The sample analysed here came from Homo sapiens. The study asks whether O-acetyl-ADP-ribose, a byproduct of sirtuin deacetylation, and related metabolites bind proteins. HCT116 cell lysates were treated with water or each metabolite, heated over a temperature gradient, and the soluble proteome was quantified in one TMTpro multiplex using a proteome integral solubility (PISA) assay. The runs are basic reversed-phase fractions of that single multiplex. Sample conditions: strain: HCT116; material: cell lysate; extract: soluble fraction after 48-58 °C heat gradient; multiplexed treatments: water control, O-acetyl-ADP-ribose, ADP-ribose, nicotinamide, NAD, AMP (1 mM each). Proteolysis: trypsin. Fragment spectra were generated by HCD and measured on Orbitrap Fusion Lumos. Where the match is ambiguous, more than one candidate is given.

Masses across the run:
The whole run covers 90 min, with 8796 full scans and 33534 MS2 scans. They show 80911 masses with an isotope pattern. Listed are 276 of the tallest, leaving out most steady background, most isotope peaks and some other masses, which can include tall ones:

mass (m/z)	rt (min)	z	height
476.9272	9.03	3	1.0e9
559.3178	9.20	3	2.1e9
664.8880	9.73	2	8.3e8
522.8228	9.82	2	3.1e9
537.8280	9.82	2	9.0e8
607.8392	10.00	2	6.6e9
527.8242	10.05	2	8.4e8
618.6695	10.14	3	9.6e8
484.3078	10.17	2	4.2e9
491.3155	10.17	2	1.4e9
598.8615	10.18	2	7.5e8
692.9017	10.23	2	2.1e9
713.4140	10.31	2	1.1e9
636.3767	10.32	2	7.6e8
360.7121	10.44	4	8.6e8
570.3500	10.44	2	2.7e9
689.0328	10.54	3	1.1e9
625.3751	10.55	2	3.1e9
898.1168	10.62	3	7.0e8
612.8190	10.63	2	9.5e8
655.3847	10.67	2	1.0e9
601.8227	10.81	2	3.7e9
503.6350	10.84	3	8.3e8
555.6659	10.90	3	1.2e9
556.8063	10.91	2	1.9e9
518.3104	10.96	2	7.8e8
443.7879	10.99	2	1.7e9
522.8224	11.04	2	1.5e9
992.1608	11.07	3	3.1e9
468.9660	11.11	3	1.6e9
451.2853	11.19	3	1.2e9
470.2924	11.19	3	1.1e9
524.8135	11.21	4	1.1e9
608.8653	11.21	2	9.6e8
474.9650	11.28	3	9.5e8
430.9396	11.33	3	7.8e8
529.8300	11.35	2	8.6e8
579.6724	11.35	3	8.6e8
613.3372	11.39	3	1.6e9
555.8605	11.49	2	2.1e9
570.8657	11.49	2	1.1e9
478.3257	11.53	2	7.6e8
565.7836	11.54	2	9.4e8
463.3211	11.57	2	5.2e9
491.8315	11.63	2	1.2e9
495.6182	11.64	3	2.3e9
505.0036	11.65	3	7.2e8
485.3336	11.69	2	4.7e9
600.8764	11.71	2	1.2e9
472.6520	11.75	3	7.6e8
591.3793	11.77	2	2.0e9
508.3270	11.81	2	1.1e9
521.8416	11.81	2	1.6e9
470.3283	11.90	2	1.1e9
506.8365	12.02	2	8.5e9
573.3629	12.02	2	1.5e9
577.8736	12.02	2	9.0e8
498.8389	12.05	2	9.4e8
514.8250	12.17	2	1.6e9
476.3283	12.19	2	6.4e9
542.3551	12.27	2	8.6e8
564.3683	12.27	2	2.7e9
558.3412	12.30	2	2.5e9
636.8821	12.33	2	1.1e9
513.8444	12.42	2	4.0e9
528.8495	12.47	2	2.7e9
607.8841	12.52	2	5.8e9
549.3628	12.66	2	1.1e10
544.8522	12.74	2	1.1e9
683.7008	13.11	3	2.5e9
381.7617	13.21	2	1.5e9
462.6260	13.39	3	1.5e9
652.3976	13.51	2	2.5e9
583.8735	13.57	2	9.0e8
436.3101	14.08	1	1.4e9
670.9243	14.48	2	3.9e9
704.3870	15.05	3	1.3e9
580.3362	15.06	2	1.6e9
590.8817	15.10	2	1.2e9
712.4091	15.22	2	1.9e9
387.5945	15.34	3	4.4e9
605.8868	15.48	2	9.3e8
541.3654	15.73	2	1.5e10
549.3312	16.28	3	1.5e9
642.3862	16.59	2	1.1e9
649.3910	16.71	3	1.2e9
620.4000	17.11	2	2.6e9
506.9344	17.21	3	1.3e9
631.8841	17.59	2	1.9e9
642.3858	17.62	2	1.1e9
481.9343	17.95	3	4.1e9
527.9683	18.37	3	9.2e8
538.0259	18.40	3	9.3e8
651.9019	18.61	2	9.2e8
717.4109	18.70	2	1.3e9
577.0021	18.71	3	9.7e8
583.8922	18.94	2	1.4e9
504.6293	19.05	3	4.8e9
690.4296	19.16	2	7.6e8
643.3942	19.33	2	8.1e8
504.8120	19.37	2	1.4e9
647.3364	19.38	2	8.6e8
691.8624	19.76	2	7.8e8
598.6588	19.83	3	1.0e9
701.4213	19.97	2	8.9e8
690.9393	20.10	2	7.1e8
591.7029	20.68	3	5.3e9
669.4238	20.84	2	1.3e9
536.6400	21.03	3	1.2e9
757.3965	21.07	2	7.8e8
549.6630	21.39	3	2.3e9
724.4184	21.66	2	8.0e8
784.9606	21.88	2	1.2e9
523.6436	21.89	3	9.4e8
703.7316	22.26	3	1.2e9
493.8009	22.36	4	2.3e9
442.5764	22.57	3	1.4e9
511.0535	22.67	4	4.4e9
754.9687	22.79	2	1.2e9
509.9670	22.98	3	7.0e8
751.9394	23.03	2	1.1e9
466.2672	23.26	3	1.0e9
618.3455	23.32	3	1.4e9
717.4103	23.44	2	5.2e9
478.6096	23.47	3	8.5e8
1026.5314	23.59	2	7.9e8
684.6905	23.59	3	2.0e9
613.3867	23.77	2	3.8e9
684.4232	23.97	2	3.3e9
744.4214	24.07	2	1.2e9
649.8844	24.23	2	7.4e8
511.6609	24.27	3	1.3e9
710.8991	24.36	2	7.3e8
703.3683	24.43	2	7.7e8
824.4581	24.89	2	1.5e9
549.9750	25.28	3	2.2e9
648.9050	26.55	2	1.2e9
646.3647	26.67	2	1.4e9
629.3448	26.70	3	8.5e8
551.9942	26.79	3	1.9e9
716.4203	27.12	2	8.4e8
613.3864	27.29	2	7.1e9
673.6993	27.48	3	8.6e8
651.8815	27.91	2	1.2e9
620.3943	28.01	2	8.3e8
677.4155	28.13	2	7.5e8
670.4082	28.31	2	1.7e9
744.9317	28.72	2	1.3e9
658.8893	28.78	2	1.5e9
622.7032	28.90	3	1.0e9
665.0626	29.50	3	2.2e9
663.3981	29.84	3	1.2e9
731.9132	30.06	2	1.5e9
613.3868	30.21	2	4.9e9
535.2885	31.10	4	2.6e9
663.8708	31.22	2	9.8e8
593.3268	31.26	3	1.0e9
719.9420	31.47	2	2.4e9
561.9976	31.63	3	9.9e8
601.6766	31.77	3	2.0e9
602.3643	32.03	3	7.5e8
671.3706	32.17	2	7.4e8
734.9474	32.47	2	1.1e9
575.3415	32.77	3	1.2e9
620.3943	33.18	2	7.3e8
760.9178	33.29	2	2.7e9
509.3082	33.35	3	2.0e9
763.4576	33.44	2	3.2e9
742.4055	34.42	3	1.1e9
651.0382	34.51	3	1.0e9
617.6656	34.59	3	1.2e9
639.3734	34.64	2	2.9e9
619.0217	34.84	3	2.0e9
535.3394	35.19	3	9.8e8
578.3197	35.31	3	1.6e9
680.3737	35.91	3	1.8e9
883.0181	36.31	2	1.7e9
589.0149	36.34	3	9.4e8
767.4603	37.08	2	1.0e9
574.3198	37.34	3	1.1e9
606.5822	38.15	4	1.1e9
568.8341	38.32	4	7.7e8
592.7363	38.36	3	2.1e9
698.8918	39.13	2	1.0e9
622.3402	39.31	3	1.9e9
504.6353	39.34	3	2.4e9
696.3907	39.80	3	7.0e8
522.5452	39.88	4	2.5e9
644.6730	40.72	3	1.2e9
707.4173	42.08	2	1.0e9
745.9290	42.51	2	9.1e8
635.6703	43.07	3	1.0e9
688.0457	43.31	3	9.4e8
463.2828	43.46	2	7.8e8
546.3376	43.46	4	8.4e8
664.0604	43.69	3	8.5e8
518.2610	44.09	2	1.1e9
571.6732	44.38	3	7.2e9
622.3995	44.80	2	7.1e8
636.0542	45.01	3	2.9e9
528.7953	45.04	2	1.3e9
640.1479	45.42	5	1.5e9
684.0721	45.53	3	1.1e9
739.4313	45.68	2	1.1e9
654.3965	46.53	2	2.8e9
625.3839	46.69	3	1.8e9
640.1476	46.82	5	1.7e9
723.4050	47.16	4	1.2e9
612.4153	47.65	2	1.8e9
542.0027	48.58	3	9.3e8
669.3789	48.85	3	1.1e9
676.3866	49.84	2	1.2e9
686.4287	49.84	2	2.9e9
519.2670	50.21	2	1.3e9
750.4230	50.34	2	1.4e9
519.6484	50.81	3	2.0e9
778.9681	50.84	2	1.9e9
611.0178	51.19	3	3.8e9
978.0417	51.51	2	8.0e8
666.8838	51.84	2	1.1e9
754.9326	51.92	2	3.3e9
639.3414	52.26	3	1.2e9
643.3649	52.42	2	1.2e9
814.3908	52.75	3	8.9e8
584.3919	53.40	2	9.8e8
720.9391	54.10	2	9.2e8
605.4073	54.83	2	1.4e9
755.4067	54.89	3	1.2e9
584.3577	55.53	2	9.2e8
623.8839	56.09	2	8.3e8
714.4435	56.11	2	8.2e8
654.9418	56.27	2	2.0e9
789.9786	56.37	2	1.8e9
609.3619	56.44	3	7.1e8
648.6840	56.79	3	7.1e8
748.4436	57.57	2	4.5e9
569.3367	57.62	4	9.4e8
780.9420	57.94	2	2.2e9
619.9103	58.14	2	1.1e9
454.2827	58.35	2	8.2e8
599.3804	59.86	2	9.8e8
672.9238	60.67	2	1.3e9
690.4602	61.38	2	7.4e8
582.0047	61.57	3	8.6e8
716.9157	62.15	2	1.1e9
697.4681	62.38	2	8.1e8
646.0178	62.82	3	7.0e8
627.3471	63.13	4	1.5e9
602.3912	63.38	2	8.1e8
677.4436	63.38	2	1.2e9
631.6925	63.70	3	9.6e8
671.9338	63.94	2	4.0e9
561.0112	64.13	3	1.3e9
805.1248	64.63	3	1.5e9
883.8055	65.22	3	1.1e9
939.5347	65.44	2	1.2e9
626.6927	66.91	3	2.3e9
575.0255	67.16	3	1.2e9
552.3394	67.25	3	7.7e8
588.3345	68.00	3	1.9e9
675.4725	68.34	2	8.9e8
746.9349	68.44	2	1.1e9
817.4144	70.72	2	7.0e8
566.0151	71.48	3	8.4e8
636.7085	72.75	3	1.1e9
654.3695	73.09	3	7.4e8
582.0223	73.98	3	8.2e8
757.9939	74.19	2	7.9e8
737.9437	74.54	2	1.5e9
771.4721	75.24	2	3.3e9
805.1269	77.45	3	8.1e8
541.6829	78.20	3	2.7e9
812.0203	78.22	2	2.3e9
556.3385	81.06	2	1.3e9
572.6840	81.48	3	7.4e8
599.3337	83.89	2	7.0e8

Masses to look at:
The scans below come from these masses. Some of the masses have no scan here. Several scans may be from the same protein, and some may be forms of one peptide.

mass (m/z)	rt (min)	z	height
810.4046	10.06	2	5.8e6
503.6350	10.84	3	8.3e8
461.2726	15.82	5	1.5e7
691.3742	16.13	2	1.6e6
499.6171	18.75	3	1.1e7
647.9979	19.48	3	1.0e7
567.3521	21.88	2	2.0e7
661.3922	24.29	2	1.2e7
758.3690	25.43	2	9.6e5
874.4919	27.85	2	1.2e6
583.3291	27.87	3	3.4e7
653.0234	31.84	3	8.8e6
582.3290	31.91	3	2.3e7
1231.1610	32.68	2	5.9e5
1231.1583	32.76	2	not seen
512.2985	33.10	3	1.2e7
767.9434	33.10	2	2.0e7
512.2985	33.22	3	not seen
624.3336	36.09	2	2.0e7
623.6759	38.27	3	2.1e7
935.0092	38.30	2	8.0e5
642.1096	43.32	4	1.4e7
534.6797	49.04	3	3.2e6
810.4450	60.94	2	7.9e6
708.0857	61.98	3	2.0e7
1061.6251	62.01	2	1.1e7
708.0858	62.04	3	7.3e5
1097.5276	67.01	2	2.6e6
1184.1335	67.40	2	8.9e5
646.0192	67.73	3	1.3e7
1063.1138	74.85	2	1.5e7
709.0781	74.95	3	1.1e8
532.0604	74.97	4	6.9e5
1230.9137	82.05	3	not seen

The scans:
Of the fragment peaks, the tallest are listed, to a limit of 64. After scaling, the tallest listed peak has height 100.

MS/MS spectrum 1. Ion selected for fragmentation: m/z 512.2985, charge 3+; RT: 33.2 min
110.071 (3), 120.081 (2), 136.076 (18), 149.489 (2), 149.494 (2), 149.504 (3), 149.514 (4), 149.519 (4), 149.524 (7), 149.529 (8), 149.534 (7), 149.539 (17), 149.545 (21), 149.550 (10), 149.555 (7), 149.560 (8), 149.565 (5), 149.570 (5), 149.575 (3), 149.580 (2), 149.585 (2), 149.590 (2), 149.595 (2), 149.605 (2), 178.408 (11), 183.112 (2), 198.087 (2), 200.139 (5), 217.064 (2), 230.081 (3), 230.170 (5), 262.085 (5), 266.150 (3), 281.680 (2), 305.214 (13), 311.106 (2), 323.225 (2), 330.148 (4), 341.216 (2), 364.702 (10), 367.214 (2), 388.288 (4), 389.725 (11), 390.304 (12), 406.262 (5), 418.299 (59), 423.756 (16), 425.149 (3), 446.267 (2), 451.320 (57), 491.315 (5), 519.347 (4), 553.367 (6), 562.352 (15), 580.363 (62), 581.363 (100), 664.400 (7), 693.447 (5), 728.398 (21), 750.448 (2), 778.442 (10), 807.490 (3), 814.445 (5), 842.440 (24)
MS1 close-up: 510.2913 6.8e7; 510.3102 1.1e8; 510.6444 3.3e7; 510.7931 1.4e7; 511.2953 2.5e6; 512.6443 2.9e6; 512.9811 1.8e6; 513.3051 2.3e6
Annotation:
451.320	y1
580.363	y2
693.447	y3
807.490	y4
418.299	b1
581.363	b2
728.398	b3
842.440	b4
562.352	y2-H2O
281.680	y2-H2O^2
664.400	b3-CH4SO
778.442	b4-CH4SO
390.304	a1
553.367	a2
814.445	a4
262.085	M[Oxidation]N internal
311.106	YM[Oxidation] internal
425.149	YM[Oxidation]N internal
136.076	imm. Y
305.214	cleaved tag
Likeliest peptide: [TMTpro]-IYM[Oxidation]NLEK[TMTpro]
Certainty: secure
Protein: 26S proteasome non-ATPase regulatory subunit 1 (PSMD1, Q99460)

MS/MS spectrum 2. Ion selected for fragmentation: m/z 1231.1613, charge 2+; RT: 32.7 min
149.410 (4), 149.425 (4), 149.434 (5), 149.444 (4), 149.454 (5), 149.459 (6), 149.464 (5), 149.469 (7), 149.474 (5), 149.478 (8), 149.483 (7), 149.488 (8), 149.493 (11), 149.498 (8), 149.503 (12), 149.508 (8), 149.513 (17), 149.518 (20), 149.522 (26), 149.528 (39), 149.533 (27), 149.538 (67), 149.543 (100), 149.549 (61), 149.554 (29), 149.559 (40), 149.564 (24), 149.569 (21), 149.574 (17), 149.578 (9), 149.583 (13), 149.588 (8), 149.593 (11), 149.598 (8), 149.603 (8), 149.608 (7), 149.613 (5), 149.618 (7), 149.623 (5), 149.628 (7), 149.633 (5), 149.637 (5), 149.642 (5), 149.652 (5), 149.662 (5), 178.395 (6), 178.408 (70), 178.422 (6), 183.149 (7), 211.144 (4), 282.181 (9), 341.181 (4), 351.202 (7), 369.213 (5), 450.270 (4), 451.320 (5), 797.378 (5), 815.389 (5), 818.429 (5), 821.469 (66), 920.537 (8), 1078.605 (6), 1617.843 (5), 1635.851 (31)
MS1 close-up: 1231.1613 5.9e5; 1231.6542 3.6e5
Annotation:
451.320	y1
821.469	y5
920.537	y6
1078.605	y8
1635.851	y14
818.429	y14^2
1617.843	y14-H2O
341.181	b4-H2O
Likeliest peptide: TVGTPIASVPGSTNTGTVPGSEK[TMTpro]
Certainty: uncertain
Protein: 26S proteasome non-ATPase regulatory subunit 1 (PSMD1, Q99460), if the peptide is right

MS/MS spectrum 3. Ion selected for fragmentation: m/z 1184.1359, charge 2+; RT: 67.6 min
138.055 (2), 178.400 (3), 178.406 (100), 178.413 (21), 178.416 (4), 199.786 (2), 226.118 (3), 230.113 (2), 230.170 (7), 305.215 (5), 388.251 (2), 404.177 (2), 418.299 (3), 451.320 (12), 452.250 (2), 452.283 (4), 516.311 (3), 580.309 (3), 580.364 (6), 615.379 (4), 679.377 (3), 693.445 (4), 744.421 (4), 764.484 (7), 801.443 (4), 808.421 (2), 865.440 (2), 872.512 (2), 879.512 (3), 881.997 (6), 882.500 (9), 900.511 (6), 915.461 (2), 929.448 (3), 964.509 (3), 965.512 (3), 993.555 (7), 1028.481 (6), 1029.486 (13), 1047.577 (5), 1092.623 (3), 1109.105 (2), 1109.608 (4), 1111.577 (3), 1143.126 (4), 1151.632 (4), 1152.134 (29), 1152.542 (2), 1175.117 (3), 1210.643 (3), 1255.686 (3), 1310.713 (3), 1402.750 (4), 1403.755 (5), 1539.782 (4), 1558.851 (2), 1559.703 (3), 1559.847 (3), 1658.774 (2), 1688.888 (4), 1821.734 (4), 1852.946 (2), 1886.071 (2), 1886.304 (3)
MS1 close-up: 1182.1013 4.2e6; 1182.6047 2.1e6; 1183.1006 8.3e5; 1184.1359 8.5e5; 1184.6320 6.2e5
Annotation: nothing assigned
Likeliest peptide: not identified

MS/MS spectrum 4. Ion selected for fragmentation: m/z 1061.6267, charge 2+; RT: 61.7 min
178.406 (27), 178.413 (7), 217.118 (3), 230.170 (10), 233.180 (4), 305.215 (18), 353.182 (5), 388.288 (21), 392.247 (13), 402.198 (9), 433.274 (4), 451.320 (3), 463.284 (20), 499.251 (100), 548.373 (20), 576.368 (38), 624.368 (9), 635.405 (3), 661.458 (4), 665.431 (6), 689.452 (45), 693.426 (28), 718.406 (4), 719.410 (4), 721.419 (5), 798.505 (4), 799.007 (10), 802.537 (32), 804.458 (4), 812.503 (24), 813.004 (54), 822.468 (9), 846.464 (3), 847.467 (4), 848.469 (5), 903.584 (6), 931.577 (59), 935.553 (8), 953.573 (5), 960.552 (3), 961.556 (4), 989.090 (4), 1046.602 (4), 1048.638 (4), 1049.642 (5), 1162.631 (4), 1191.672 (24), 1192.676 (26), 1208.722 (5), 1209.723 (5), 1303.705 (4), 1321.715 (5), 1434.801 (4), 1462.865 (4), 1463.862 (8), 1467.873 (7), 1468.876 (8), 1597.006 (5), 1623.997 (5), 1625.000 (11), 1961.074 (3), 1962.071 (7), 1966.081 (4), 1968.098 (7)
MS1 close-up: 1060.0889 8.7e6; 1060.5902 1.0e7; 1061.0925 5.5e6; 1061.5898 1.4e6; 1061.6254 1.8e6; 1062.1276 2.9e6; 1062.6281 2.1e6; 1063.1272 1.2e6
Annotation:
402.198	y4
499.251	y5
392.247	b1
463.284	b2
576.368	b3
689.452	b4
802.537	b5
931.577	b6
1623.997	b9
812.503	b9^2
548.373	a3
661.458	a4
903.584	a6
353.182	PPSA internal
693.426	PYK[TMTpro] internal
822.468	EPYK[TMTpro] internal
305.215	cleaved tag
Likeliest peptide: [TMTpro]-SALLLEPYK[TMTpro]PPSAQ
Certainty: secure
Protein: ATPase GET3 (GET3, O43681)

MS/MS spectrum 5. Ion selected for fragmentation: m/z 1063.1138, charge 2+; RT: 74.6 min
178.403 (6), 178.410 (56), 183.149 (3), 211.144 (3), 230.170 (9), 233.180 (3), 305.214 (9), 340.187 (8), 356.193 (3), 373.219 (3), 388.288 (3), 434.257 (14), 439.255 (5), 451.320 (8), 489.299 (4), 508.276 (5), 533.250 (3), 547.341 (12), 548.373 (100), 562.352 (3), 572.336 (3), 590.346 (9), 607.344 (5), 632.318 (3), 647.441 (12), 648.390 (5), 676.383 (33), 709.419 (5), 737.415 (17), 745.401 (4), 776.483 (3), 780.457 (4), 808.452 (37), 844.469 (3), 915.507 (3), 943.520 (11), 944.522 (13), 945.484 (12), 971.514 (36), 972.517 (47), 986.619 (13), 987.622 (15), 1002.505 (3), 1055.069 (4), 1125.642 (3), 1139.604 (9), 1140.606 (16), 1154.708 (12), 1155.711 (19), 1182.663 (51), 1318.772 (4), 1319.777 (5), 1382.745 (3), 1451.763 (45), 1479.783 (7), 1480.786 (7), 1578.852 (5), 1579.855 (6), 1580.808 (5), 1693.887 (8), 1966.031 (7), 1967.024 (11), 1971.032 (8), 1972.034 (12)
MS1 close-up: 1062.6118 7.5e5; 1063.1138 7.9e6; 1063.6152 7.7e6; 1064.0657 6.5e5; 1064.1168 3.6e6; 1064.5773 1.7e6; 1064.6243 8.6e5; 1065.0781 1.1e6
Annotation:
451.320	y1
548.373	y2
647.441	y3
776.483	y4
986.619	y6
1154.708	y8
489.299	b2
590.346	b3
737.415	b4
808.452	b5
971.514	b6
1139.604	b8
572.336	b3-H2O
562.352	a3
709.419	a4
780.457	a5
943.520	a6
340.187	PLE internal
439.255	PLEV internal
508.276	PAPLE internal
607.344	PAPLEV internal
305.214	cleaved tag
944.522	a6 13C
987.622	y6 13C
Likeliest peptide: [TMTpro]-PSTFAYPAPLEVPK[TMTpro]
Certainty: secure
Protein: 26S proteasome non-ATPase regulatory subunit 1 (PSMD1, Q99460)

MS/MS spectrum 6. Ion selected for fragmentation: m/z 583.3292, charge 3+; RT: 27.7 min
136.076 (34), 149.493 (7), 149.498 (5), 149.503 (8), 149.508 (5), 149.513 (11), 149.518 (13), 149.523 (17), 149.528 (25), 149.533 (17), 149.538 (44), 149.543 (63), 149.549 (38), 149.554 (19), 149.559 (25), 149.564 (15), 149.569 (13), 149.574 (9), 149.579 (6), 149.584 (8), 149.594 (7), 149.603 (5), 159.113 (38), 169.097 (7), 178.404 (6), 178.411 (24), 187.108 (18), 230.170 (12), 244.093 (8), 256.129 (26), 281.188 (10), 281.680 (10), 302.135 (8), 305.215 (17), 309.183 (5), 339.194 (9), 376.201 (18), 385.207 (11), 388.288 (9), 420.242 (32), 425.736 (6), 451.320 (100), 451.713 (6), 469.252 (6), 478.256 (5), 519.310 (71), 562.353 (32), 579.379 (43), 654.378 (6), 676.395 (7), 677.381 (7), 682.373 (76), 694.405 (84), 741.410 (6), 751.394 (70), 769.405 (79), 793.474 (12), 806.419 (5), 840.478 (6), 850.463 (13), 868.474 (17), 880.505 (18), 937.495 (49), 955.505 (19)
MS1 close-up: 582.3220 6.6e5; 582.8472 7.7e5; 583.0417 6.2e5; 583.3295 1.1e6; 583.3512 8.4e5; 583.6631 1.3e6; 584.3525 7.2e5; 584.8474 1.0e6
Annotation:
451.320	y1
579.379	y2
694.405	y3
793.474	y4
880.505	y5
420.242	b1
519.310	b2
682.373	b3
769.405	b4
868.474	b5
955.505	b6
562.353	y2-NH3
281.680	y2-NH3^2
676.395	y3-H2O
677.381	y3-NH3
339.194	y3-NH3^2
751.394	b4-H2O
850.463	b5-H2O
937.495	b6-H2O
654.378	a3
741.410	a4
840.478	a5
159.113	SV-CO internal
169.097	SV-H2O internal
187.108	SV internal
244.093	DQ internal
302.135	SVD internal
136.076	imm. Y
305.215	cleaved tag
Likeliest peptide: [TMTpro]-DVYSVSVDQK[TMTpro]
Certainty: secure
Protein: Protein DPCD (DPCD, Q9BVM2)

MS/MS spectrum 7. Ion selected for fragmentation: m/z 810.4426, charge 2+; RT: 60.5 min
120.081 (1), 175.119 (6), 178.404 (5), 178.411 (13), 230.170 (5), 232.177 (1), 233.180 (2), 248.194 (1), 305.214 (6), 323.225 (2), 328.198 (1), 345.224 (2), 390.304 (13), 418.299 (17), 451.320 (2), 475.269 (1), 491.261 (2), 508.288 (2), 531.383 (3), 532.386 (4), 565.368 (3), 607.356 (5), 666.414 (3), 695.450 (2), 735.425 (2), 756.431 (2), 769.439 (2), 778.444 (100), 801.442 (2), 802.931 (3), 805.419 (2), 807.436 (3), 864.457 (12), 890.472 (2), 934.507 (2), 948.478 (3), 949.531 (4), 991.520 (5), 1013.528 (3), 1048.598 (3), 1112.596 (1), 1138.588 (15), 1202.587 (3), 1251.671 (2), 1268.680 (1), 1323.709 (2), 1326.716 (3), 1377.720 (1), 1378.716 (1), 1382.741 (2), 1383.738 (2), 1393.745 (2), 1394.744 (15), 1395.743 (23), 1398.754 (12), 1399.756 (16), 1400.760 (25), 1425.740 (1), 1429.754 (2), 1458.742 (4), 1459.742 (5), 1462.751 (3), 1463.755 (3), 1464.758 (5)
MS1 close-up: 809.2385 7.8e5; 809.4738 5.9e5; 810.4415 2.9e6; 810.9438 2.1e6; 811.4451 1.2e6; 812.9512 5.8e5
Annotation:
175.119	y1
345.224	y3
508.288	y4
607.356	y5
807.436	y7
1202.587	y10
418.299	b1
565.368	b2
666.414	b3
1013.528	b6
1112.596	b7
328.198	y3-NH3
491.261	y4-NH3
890.472	y8-CH4SO
991.520	y9-CH4SO
1138.588	y10-CH4SO
949.531	b6-CH4SO
1048.598	b7-CH4SO
1268.680	b9-CH4SO
390.304	a1
778.444	precursor-CH4SO^2
801.442	precursor-H2O^2
120.081	imm. F
305.214	cleaved tag
Likeliest peptide: [TMTpro]-IFTM[Oxidation]AEVYGIR
Certainty: secure
Protein: Importin-9 (IPO9, Q96P70)

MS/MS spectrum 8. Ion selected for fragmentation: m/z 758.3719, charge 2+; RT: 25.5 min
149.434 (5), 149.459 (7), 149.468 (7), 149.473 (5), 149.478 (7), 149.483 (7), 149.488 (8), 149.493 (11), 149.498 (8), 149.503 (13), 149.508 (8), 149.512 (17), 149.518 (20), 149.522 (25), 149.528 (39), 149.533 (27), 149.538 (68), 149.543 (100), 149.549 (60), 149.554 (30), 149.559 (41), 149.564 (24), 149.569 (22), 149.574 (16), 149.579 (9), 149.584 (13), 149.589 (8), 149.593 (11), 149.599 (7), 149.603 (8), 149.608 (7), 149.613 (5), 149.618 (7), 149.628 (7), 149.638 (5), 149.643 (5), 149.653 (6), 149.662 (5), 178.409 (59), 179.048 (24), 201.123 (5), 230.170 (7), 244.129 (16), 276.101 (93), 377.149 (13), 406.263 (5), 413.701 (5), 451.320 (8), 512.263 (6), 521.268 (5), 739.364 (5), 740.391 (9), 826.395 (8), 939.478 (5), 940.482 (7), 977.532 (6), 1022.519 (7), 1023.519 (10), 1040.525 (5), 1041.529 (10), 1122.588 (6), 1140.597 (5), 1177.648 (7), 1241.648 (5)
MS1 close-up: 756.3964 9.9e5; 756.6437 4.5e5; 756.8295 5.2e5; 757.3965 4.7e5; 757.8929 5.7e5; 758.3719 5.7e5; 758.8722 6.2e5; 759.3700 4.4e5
Annotation:
179.048	y1
276.101	y2
377.149	y3
406.263	b1
739.364	b4
826.395	b5
939.478	b6
1040.525	b7
1022.519	b7-H2O
Likeliest peptide: [TMTpro]-TGM[Oxidation]ESLTVTPC[Carbamidomethyl]
Certainty: secure
Protein: Pre-mRNA-splicing factor ATP-dependent RNA helicase DHX16 (DHX16, O60231)

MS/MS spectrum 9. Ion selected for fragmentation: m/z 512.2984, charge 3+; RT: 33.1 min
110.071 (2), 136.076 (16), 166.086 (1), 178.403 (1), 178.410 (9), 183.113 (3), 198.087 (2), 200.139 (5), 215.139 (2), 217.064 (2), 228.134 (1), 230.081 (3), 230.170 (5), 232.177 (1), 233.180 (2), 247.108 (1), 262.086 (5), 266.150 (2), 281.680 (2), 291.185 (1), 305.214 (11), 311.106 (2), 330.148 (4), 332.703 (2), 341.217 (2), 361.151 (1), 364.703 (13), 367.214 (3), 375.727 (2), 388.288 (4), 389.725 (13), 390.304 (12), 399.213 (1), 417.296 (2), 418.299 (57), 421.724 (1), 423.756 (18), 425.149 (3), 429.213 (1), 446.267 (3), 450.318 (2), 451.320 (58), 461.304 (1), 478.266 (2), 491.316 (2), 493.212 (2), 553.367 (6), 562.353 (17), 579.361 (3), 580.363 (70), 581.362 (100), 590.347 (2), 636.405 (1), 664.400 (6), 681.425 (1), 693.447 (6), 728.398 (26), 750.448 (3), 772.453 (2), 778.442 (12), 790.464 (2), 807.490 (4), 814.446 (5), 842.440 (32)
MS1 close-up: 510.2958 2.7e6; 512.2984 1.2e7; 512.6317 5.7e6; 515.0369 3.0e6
Same precursor as scan 1 and at about the same time. The peaks in common include scan 1's b1, b2, b3, b4, y1, y2, y3 and y4.
Annotation:
451.320	y1
580.363	y2
693.447	y3
807.490	y4
418.299	b1
581.362	b2
728.398	b3
842.440	b4
562.353	y2-H2O
281.680	y2-H2O^2
790.464	y4-NH3
664.400	b3-CH4SO
778.442	b4-CH4SO
390.304	a1
553.367	a2
814.446	a4
200.139	NL-CO internal
228.134	NL internal
262.086	M[Oxidation]N internal
311.106	YM[Oxidation] internal
425.149	YM[Oxidation]N internal
136.076	imm. Y
305.214	cleaved tag
Likeliest peptide: [TMTpro]-IYM[Oxidation]NLEK[TMTpro]
Certainty: secure
Protein: 26S proteasome non-ATPase regulatory subunit 1 (PSMD1, Q99460)

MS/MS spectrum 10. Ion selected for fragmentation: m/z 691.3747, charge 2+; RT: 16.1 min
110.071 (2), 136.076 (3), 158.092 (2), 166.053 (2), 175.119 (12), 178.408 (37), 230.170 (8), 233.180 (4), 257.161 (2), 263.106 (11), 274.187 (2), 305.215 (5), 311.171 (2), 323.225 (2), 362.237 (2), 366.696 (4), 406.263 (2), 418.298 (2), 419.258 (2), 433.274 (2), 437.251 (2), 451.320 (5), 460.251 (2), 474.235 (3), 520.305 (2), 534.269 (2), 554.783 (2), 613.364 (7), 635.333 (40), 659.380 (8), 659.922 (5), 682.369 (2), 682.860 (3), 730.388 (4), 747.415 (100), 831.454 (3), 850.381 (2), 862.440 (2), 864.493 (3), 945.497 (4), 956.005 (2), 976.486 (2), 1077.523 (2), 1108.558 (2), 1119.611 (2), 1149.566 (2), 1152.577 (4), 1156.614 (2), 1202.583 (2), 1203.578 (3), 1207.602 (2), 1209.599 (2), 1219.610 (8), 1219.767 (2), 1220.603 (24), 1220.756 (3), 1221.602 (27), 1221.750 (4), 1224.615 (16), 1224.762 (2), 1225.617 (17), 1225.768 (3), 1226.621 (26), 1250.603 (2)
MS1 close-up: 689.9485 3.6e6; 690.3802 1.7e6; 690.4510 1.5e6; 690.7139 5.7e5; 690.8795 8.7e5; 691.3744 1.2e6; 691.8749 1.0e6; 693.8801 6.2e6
Annotation:
175.119	y1
274.187	y2
437.251	y3
747.415	y6
862.440	y7
976.486	y8
406.263	b1
520.305	b2
635.333	b3
831.454	b5
945.497	b6
1108.558	b7
158.092	y1-NH3
257.161	y2-NH3
534.269	y4-NH3
730.388	y6-NH3
682.369	precursor-H2O^2
682.860	precursor-NH3^2
311.171	PVN internal
474.235	PVNY internal
136.076	imm. Y
305.215	cleaved tag
Likeliest peptide: [TMTpro]-TNDPVNYVR
Certainty: secure
Protein: 26S proteasome non-ATPase regulatory subunit 1 (PSMD1, Q99460)

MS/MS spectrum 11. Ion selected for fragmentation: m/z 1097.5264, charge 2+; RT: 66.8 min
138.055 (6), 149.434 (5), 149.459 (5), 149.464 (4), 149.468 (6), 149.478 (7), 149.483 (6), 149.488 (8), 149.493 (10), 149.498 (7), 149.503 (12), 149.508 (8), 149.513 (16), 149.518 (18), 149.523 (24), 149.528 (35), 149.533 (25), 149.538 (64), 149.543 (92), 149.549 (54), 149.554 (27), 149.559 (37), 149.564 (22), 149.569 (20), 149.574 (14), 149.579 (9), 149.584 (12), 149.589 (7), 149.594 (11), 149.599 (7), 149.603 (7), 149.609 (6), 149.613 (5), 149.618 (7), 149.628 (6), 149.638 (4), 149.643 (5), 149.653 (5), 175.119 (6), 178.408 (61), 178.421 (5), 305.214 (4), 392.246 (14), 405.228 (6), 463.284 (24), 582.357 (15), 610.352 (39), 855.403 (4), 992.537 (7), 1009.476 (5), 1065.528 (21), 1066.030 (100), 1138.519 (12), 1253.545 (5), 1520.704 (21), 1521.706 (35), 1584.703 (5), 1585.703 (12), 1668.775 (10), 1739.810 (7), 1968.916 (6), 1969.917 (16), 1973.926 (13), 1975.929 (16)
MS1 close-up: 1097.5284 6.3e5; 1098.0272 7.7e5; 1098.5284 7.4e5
Annotation:
175.119	y1
405.228	y3
855.403	y7
1584.703	y14
392.246	b1
463.284	b2
610.352	b3
992.537	b7
1009.476	y9-CH4SO
1138.519	y10-CH4SO
1253.545	y11-CH4SO
1520.704	y14-CH4SO
582.357	a3
1065.528	precursor-CH4SO^2
305.214	cleaved tag
1521.706	y14-CH4SO 13C
Likeliest peptide: [TMTpro]-SAFPGIDEAM[Oxidation]SYAEVMR
Certainty: favoured
Protein: ATPase GET3 (GET3, O43681), if the peptide is right

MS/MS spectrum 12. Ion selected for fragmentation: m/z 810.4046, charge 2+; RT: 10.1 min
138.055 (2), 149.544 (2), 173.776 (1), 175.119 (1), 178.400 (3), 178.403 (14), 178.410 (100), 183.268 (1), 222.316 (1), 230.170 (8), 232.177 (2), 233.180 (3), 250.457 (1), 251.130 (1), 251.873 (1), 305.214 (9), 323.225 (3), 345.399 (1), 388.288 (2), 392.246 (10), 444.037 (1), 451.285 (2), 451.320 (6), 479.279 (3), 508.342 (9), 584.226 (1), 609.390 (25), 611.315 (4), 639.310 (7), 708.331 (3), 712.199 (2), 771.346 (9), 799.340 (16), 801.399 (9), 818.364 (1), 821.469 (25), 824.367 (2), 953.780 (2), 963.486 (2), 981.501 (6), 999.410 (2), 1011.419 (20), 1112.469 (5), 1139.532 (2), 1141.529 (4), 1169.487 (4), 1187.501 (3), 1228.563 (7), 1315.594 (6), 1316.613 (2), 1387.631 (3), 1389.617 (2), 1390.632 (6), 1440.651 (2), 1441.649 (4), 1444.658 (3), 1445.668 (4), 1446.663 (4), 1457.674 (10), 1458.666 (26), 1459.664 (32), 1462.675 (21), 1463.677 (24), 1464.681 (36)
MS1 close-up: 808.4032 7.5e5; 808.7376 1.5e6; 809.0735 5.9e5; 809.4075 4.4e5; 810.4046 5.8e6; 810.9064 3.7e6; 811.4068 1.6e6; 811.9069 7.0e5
Annotation:
451.320	y1
508.342	y2
609.390	y3
821.469	y5
981.501	y6
1141.529	y7
1228.563	y8
392.246	b1
479.279	b2
639.310	b3
799.340	b4
1011.419	b6
1112.469	b7
1169.487	b8
963.486	y6-H2O
451.285	a2
611.315	a3
771.346	a4
801.399	precursor-H2O^2
305.214	cleaved tag
Likeliest peptide: [TMTpro]-SSC[Carbamidomethyl]C[Carbamidomethyl]PDTGK[TMTpro]
Certainty: secure
Protein: 2-(3-amino-3-carboxypropyl)histidine synthase subunit 2 (DPH2, Q9BQC3)

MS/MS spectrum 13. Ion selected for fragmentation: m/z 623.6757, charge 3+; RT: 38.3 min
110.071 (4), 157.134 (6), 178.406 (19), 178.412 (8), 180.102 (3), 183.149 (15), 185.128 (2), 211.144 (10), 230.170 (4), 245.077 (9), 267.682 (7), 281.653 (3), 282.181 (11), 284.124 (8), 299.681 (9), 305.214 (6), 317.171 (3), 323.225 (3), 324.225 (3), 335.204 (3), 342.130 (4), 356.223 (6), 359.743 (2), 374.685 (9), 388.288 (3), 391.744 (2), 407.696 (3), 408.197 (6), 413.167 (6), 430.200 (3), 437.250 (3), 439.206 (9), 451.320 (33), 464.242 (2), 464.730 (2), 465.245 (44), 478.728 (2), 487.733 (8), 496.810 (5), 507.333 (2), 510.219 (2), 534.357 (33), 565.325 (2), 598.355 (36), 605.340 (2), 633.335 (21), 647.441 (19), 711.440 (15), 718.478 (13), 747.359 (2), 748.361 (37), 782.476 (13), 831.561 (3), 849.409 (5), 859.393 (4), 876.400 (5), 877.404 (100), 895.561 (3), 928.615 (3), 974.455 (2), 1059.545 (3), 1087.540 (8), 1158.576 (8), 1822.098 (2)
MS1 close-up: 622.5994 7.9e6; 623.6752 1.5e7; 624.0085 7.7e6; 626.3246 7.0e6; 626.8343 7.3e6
Annotation:
451.320	y1
598.355	y2
299.681	y2^2
711.440	y3
356.223	y3^2
782.476	y4
391.744	y4^2
895.561	y5
496.810	y6^2
465.245	b1
633.335	b3
748.361	b4
877.404	b5
974.455	b6
1087.540	b7
1158.576	b8
534.357	y2-CH4SO
267.682	y2-CH4SO^2
647.441	y3-CH4SO
324.225	y3-CH4SO^2
718.478	y4-CH4SO
359.743	y4-CH4SO^2
831.561	y5-CH4SO
928.615	y6-CH4SO
859.393	b5-H2O
437.250	a1
605.340	a3
849.409	a5
1059.545	a7
157.134	LA-CO internal
183.149	PL-CO internal
185.128	LA internal
211.144	PL internal
245.077	DE internal
282.181	PLA internal
284.124	PAD internal
342.130	DEP internal
413.167	PADE internal
510.219	PADEP internal
305.214	cleaved tag
Likeliest peptide: [TMTpro]-C[Carbamidomethyl]PADEPLAIM[Oxidation]K[TMTpro]
Certainty: secure
Protein: NAD-dependent protein deacetylase sirtuin-1 (SIRT1, Q96EB6)

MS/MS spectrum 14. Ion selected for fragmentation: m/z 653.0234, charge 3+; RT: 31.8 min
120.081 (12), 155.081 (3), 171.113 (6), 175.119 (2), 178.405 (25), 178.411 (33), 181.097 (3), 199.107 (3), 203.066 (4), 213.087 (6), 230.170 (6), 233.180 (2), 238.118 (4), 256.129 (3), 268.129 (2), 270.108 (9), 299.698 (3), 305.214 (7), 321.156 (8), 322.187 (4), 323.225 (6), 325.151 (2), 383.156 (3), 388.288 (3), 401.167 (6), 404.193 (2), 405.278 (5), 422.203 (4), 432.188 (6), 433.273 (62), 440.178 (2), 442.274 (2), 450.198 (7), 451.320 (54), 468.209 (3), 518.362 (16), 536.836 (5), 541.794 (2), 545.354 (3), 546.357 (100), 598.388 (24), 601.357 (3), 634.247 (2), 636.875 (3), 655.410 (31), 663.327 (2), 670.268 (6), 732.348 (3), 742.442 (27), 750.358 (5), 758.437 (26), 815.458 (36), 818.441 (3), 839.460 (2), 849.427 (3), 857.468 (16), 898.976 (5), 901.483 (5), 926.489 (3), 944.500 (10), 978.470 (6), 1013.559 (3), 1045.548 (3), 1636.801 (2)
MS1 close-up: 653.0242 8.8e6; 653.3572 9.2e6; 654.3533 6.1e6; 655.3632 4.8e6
Annotation:
451.320	y1
598.388	y2
299.698	y2^2
655.410	y3
742.442	y4
857.468	y5
944.500	y6
1045.548	y7
433.273	b1
546.357	b2
758.437	b4
815.458	b5
1013.559	b7
839.460	y5-H2O
926.489	y6-H2O
405.278	a1
518.362	a2
155.081	GP internal
171.113	PT-CO internal
181.097	PT-H2O internal
199.107	PT internal
203.066	SD internal
213.087	PD internal
238.118	GPT-H2O internal
256.129	GPT internal
270.108	PDG internal
401.167	PTSD internal
468.209	PDGPT internal
120.081	imm. F
305.214	cleaved tag
Likeliest peptide: [TMTpro]-QIPDGPTSDSGFK[TMTpro]
Certainty: secure
Protein: Importin-9 (IPO9, Q96P70)

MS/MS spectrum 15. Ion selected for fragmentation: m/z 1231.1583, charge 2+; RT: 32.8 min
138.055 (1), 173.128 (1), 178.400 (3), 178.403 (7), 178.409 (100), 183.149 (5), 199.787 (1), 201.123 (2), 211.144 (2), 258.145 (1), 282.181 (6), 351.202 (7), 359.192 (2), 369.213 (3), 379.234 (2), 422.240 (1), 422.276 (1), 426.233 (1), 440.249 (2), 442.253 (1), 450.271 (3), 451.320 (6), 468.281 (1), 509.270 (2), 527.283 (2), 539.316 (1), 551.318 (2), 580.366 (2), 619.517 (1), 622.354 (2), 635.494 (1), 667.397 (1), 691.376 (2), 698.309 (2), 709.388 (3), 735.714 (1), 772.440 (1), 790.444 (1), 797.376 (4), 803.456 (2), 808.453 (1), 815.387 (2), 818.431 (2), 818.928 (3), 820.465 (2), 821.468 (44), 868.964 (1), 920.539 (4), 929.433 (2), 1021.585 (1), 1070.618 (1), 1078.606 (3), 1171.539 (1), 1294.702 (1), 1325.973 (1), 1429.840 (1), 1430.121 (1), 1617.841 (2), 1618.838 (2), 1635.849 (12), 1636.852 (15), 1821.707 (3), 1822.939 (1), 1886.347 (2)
Annotation:
451.320	y1
580.366	y2
667.397	y3
821.468	y5
920.539	y6
1021.585	y7
1078.606	y8
1635.849	y14
818.431	y14^2
201.123	b2
258.145	b3
359.192	b4
803.456	y5-H2O
1617.841	y14-H2O
1618.838	y14-NH3
551.318	b6-H2O
622.354	b7-H2O
709.388	b8-H2O
808.453	b9-H2O
173.128	a2
282.181	PIA internal
369.213	GTPI internal
468.281	PIASV internal
818.928	y14^2 13C
1636.852	y14 13C
Likeliest peptide: TVGTPIASVPGSTNTGTVPGSEK[TMTpro]
Certainty: secure
Protein: 26S proteasome non-ATPase regulatory subunit 1 (PSMD1, Q99460)

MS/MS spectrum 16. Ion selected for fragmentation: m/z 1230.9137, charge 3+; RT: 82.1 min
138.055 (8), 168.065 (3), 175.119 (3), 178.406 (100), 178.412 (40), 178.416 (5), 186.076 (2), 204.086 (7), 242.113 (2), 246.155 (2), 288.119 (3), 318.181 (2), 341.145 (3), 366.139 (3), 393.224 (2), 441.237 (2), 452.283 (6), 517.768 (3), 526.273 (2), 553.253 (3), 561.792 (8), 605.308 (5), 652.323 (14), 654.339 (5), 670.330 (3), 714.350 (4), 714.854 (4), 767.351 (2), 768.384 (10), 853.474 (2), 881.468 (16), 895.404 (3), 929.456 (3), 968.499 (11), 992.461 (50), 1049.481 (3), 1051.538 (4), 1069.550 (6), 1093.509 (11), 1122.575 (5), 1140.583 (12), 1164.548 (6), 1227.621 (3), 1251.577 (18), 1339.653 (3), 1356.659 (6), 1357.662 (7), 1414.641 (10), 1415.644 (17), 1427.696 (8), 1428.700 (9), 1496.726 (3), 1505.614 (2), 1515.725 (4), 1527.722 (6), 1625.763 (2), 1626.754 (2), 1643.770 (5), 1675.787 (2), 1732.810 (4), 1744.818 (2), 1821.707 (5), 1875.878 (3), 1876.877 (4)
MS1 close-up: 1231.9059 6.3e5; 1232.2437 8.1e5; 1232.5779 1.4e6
Annotation:
175.119	y1
246.155	y2
393.224	y3
553.253	y4
652.323	y5
767.351	y6
895.404	y8
992.461	y9
1093.509	y10
1164.548	y11
1251.577	y12
1414.641	y13
1527.722	y14
1875.878	y18
452.283	b1
654.339	b3
768.384	b4
881.468	b5
968.499	b6
1069.550	b7
1140.583	b8
1227.621	b9
1356.659	b10
1427.696	b11
1643.770	b13
1744.818	b14
1051.538	b7-H2O
1122.575	b8-H2O
1496.726	b12-H2O
1625.763	b13-H2O
1626.754	b13-NH3
853.474	a5
288.119	ASE internal
318.181	GFL internal
341.145	PGAD internal
1357.662	b10 13C
1415.644	y13 13C
1428.700	b11 13C
1876.877	y18 13C
Likeliest peptide: [TMTpro]-FSDNISTASEASETAGSGFLYSATPGADVC[Carbamidomethyl]FAR
Certainty: secure
Protein: Ubiquitin carboxyl-terminal hydrolase 32 (USP32, Q8NFA0)

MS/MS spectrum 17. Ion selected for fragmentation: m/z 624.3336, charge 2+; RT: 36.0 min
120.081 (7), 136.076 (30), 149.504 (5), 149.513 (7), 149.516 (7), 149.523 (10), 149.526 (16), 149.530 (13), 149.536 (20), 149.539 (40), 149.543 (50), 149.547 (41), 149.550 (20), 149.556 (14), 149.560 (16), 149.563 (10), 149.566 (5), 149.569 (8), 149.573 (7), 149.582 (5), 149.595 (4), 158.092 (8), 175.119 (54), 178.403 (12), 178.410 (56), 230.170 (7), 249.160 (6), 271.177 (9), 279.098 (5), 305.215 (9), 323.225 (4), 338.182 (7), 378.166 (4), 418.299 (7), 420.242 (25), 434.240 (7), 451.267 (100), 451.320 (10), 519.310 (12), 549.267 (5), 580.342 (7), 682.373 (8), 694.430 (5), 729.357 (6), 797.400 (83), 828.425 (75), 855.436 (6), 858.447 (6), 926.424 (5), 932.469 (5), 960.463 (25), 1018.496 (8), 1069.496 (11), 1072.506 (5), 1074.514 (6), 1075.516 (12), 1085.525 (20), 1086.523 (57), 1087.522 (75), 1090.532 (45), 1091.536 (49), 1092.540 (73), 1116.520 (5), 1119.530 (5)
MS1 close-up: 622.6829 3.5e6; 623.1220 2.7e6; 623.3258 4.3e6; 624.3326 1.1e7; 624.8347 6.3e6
Annotation:
175.119	y1
451.267	y3
729.357	y5
828.425	y6
420.242	b1
519.310	b2
682.373	b3
797.400	b4
960.463	b5
158.092	y1-NH3
271.177	y2-NH3
434.240	y3-NH3
549.267	y4-NH3
932.469	a5
378.166	VYD internal
136.076	imm. Y
305.215	cleaved tag
Likeliest peptide: [TMTpro]-DVYDYLR
Certainty: secure
Protein: Serine/threonine-protein phosphatase 4 regulatory subunit 1 (PPP4R1, Q8TF05)

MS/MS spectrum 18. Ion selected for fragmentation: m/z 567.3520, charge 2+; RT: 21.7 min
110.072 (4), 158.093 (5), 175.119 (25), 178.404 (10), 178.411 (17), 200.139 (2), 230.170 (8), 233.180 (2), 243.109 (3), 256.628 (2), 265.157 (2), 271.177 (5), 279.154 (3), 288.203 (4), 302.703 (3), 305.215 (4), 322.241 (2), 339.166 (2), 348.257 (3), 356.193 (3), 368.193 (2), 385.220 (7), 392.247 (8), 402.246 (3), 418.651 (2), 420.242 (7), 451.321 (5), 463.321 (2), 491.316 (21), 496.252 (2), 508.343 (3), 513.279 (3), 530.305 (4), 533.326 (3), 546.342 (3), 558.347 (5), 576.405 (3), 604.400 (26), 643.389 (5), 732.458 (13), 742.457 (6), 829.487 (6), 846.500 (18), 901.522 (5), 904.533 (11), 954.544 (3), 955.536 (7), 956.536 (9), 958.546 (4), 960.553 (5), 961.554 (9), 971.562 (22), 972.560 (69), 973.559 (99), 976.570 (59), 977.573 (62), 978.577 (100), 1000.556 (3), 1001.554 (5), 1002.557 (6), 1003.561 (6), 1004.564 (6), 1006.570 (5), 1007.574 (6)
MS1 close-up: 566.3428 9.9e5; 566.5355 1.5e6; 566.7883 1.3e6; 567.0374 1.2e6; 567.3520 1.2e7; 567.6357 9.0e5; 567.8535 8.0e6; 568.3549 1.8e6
Annotation:
175.119	y1
288.203	y2
402.246	y3
530.305	y4
643.389	y5
742.457	y6
392.247	b1
491.316	b2
604.400	b3
732.458	b4
846.500	b5
158.093	y1-NH3
271.177	y2-NH3
385.220	y3-NH3
513.279	y4-NH3
463.321	a2
576.405	a3
558.347	precursor-H2O^2
356.193	IQN internal
305.215	cleaved tag
Likeliest peptide: [TMTpro]-SVIQNLR
Certainty: secure
Protein: 26S proteasome non-ATPase regulatory subunit 1 (PSMD1, Q99460) (or a close relative)

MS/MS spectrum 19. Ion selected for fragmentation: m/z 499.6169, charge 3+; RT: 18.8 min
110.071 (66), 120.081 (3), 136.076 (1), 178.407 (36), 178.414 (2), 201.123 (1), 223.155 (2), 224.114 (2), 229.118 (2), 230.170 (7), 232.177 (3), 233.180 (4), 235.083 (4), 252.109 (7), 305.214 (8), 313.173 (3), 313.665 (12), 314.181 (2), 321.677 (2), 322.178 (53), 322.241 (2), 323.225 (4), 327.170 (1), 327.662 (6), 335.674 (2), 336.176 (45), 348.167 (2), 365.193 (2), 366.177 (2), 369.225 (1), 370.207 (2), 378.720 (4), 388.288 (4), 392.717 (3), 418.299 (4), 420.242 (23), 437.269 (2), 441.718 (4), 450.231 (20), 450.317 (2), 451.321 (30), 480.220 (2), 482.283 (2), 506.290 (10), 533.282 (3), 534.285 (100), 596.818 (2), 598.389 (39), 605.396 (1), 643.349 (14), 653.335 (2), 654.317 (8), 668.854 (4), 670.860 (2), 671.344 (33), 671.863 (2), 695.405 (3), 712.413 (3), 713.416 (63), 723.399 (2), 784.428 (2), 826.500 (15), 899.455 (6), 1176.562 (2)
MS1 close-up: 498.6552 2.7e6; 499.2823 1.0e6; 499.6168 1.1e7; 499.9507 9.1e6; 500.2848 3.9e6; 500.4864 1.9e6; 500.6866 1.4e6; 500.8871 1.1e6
Annotation:
451.321	y1
598.389	y2
713.416	y3
826.500	y4
482.283	y5^2
420.242	b1
534.285	b2
671.344	b3
336.176	b3^2
784.428	b4
392.717	b4^2
899.455	b5
450.231	b5^2
695.405	y3-H2O
653.335	b3-H2O
654.317	b3-NH3
327.170	b3-H2O^2
327.662	b3-NH3^2
441.718	b5-NH3^2
506.290	a2
643.349	a3
201.123	ID-CO internal
224.114	NH-CO internal
229.118	ID internal
252.109	NH internal
365.193	NHI internal
366.177	HID internal
480.220	NHID internal
110.071	imm. H
120.081	imm. F
305.214	cleaved tag
Likeliest peptide: [TMTpro]-DNHIDFK[TMTpro]
Certainty: secure
Protein: Ubiquitin carboxyl-terminal hydrolase 32 (USP32, Q8NFA0)

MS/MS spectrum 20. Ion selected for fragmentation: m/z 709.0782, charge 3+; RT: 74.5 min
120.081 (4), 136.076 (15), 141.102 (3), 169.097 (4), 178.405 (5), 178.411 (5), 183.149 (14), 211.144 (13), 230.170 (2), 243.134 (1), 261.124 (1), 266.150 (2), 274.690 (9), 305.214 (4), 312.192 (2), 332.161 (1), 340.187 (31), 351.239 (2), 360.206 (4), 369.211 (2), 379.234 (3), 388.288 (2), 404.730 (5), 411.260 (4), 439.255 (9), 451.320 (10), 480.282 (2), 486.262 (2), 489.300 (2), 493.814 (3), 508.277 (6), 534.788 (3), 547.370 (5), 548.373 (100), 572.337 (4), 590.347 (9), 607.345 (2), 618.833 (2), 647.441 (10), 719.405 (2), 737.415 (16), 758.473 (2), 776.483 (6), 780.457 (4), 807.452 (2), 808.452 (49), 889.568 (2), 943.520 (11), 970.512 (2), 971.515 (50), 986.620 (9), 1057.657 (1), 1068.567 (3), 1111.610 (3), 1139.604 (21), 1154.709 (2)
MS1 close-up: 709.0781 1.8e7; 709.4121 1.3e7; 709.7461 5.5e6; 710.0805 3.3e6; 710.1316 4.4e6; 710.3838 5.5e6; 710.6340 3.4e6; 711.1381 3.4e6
The same neutral mass as scan 5, in a different charge state and at about the same time. Recurring here: that scan's b6, b8, y1, y2, y3, y4, y6 and y8.
Annotation:
451.320	y1
548.373	y2
274.690	y2^2
647.441	y3
776.483	y4
889.568	y5
986.620	y6
493.814	y6^2
1057.657	y7
1154.709	y8
489.300	b2
590.347	b3
737.415	b4
808.452	b5
971.515	b6
1068.567	b7
1139.604	b8
758.473	y4-H2O
572.337	b3-H2O
719.405	b4-H2O
780.457	a5
943.520	a6
1111.610	a8
141.102	PA-CO internal
169.097	PA internal
183.149	PL-CO internal
211.144	PL internal
243.134	LE internal
261.124	YP internal
266.150	PAP internal
332.161	AYP internal
340.187	PLE internal
379.234	PAPL internal
439.255	PLEV internal
508.277	PAPLE internal
607.345	PAPLEV internal
120.081	imm. F
136.076	imm. Y
305.214	cleaved tag
Likeliest peptide: [TMTpro]-PSTFAYPAPLEVPK[TMTpro]
Certainty: secure
Protein: 26S proteasome non-ATPase regulatory subunit 1 (PSMD1, Q99460)

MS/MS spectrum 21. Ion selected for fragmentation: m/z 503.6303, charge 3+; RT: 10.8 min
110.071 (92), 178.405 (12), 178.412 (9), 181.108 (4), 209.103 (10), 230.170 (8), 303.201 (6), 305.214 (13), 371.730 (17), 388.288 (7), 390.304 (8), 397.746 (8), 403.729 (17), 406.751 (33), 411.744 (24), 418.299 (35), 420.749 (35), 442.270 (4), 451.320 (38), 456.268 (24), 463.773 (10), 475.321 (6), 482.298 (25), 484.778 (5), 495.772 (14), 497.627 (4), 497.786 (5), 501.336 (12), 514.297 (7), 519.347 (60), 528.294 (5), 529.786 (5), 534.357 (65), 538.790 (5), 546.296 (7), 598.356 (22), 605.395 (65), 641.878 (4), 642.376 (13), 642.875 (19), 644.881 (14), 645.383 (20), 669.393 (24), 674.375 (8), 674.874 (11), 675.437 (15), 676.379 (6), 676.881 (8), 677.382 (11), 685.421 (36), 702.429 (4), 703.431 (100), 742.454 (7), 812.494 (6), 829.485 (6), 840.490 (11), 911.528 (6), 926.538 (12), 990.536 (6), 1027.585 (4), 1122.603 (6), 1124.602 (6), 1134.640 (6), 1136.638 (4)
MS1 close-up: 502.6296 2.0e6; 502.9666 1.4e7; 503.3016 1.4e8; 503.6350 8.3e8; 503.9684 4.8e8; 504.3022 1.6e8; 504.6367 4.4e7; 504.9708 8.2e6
Annotation:
451.320	y1
598.356	y2
669.393	y3
403.729	y4^2
990.536	y6
495.772	y6^2
546.296	y7^2
418.299	b1
519.347	b2
703.431	b4
840.490	b5
420.749	b5^2
911.528	b6
456.268	b6^2
529.786	b7^2
534.357	y2-CH4SO
605.395	y3-CH4SO
742.454	y4-CH4SO
371.730	y4-CH4SO^2
829.485	y5-CH4SO
926.538	y6-CH4SO
463.773	y6-CH4SO^2
1027.585	y7-CH4SO
514.297	y7-CH4SO^2
501.336	b2-H2O
685.421	b4-H2O
411.744	b5-H2O^2
390.304	a1
675.437	a4
812.494	a5
482.298	precursor-CH4SO^3
497.627	precursor-H2O^3
181.108	HA-CO internal
209.103	HA internal
110.071	imm. H
305.214	cleaved tag
Likeliest peptide: [TMTpro]-ITPSHAM[Oxidation]K[TMTpro]
Certainty: secure
Protein: U2 small nuclear ribonucleoprotein B'' (SNRPB2, P08579)

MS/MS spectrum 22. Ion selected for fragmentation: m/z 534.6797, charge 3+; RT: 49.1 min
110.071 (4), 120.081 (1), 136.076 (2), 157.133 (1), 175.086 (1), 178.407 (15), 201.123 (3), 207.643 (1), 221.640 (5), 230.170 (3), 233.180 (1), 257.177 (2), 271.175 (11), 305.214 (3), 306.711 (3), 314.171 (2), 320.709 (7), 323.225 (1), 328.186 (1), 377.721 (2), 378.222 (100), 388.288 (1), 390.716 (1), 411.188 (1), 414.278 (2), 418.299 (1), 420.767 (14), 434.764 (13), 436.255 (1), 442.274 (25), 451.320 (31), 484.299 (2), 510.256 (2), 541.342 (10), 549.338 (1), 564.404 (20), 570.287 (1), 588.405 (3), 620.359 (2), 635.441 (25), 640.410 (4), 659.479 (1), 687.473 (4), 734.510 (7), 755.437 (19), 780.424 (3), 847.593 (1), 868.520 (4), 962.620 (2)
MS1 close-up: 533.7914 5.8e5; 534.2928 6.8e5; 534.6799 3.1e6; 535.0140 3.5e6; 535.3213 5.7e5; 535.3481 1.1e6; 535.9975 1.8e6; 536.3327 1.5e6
Annotation:
451.320	y1
564.404	y2
635.441	y3
734.510	y4
847.593	y5
962.620	y6
442.274	b1
221.640	b1^2
541.342	b2
271.175	b2^2
640.410	b3
320.709	b3^2
755.437	b4
378.222	b4^2
868.520	b5
434.764	b5^2
484.299	b6^2
414.278	a1
314.171	VVD internal
328.186	VDI internal
110.071	imm. H
305.214	cleaved tag
Likeliest peptide: [TMTpro]-HVVDIVALK[TMTpro]
Certainty: secure
Protein: U2 small nuclear ribonucleoprotein B'' (SNRPB2, P08579)

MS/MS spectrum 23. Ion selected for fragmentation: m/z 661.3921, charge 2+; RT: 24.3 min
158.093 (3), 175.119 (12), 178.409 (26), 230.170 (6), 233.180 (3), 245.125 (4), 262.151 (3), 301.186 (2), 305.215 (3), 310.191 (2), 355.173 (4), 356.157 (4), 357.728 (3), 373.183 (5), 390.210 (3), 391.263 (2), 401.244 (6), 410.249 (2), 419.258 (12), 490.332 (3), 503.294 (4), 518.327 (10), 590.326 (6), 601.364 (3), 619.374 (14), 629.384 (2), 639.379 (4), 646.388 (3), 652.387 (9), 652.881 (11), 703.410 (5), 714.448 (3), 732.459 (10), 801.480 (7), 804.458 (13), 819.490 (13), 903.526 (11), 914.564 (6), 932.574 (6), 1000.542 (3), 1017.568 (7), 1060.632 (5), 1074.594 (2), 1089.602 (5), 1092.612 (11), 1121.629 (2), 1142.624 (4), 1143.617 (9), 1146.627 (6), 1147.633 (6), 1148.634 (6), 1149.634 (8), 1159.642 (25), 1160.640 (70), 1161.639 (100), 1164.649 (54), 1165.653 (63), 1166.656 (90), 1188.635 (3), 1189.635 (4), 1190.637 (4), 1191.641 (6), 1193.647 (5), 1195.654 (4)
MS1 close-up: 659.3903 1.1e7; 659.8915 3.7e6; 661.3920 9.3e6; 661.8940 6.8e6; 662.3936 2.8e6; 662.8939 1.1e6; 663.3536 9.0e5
Annotation:
175.119	y1
262.151	y2
390.210	y3
503.294	y4
590.326	y5
703.410	y6
804.458	y7
903.526	y8
419.258	b1
518.327	b2
619.374	b3
732.459	b4
819.490	b5
932.574	b6
1060.632	b7
158.093	y1-NH3
245.125	y2-NH3
373.183	y3-NH3
601.364	b3-H2O
714.448	b4-H2O
801.480	b5-H2O
914.564	b6-H2O
391.263	a1
490.332	a2
652.387	precursor-H2O^2
652.881	precursor-NH3^2
305.215	cleaved tag
Likeliest peptide: [TMTpro]-NVTISLQSR
Certainty: secure
Protein: 26S proteasome non-ATPase regulatory subunit 1 (PSMD1, Q99460)

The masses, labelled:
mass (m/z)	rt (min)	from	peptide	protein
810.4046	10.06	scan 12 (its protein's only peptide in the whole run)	[TMTpro]-SSC[Carbamidomethyl]C[Carbamidomethyl]PDTGK[TMTpro]	DPH2 (rests on one peptide)
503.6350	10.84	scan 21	[TMTpro]-ITPSHAM[Oxidation]K[TMTpro]	SNRPB2
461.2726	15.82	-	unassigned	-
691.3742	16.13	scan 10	[TMTpro]-TNDPVNYVR	PSMD1
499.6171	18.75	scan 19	[TMTpro]-DNHIDFK[TMTpro]	USP32
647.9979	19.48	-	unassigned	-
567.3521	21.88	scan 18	[TMTpro]-SVIQNLR	PSMD1 (or a close relative)
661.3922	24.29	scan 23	[TMTpro]-NVTISLQSR	PSMD1
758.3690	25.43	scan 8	[TMTpro]-TGM[Oxidation]ESLTVTPC[Carbamidomethyl]	DHX16
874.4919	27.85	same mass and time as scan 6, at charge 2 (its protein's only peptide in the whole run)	[TMTpro]-DVYSVSVDQK[TMTpro]	DPCD (rests on one peptide)
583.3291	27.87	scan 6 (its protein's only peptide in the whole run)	[TMTpro]-DVYSVSVDQK[TMTpro]	DPCD (rests on one peptide)
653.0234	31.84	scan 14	[TMTpro]-QIPDGPTSDSGFK[TMTpro]	IPO9
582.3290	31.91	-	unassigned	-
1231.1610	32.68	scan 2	TVGTPIASVPGSTNTGTVPGSEK[TMTpro] (uncertain)	PSMD1, if the peptide is right
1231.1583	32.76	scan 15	TVGTPIASVPGSTNTGTVPGSEK[TMTpro]	PSMD1
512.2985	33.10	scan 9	[TMTpro]-IYM[Oxidation]NLEK[TMTpro]	PSMD1
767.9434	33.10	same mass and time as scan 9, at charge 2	[TMTpro]-IYM[Oxidation]NLEK[TMTpro]	PSMD1
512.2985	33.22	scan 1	[TMTpro]-IYM[Oxidation]NLEK[TMTpro]	PSMD1
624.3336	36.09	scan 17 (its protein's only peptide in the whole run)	[TMTpro]-DVYDYLR	PPP4R1 (rests on one peptide)
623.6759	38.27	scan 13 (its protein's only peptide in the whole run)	[TMTpro]-C[Carbamidomethyl]PADEPLAIM[Oxidation]K[TMTpro]	SIRT1 (rests on one peptide)
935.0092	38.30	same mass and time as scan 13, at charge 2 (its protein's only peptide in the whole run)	[TMTpro]-C[Carbamidomethyl]PADEPLAIM[Oxidation]K[TMTpro]	SIRT1 (rests on one peptide)
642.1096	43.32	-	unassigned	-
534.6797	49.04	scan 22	[TMTpro]-HVVDIVALK[TMTpro]	SNRPB2
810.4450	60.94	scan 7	[TMTpro]-IFTM[Oxidation]AEVYGIR	IPO9
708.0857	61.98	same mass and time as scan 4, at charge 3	[TMTpro]-SALLLEPYK[TMTpro]PPSAQ	GET3
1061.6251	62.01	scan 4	[TMTpro]-SALLLEPYK[TMTpro]PPSAQ	GET3
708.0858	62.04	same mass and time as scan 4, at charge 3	[TMTpro]-SALLLEPYK[TMTpro]PPSAQ	GET3
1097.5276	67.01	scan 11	[TMTpro]-SAFPGIDEAM[Oxidation]SYAEVMR (uncertain)	GET3, if the peptide is right
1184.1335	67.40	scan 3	unassigned	-
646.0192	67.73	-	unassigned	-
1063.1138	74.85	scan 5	[TMTpro]-PSTFAYPAPLEVPK[TMTpro]	PSMD1
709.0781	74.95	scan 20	[TMTpro]-PSTFAYPAPLEVPK[TMTpro]	PSMD1
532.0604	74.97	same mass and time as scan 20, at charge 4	[TMTpro]-PSTFAYPAPLEVPK[TMTpro]	PSMD1
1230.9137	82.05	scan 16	[TMTpro]-FSDNISTASEASETAGSGFLYSATPGADVC[Carbamidomethyl]FAR	USP32

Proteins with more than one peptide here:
- Scans 1, 5, 9, 10, 15, 18, 20 and 23: 6 peptides of 26S proteasome non-ATPase regulatory subunit 1 (PSMD1, Q99460). These scans cover residues 204-210, 263-292, 676-684, 743-751 and 808-821 of its 953 residues. 1 of the peptides could also come from a close relative. Scan 2 may belong here too.
- Scans 7 and 14: 2 peptides of Importin-9 (IPO9, Q96P70). These scans cover residues 196-206 and 253-265 of its 1041 residues.
- Scans 16 and 19: 2 peptides of Ubiquitin carboxyl-terminal hydrolase 32 (USP32, Q8NFA0). These scans cover residues 245-251 and 461-493 of its 1604 residues.
- Scans 21 and 22: 2 peptides of U2 small nuclear ribonucleoprotein B'' (SNRPB2, P08579). These scans cover residues 36-44 and 212-219 of its 225 residues.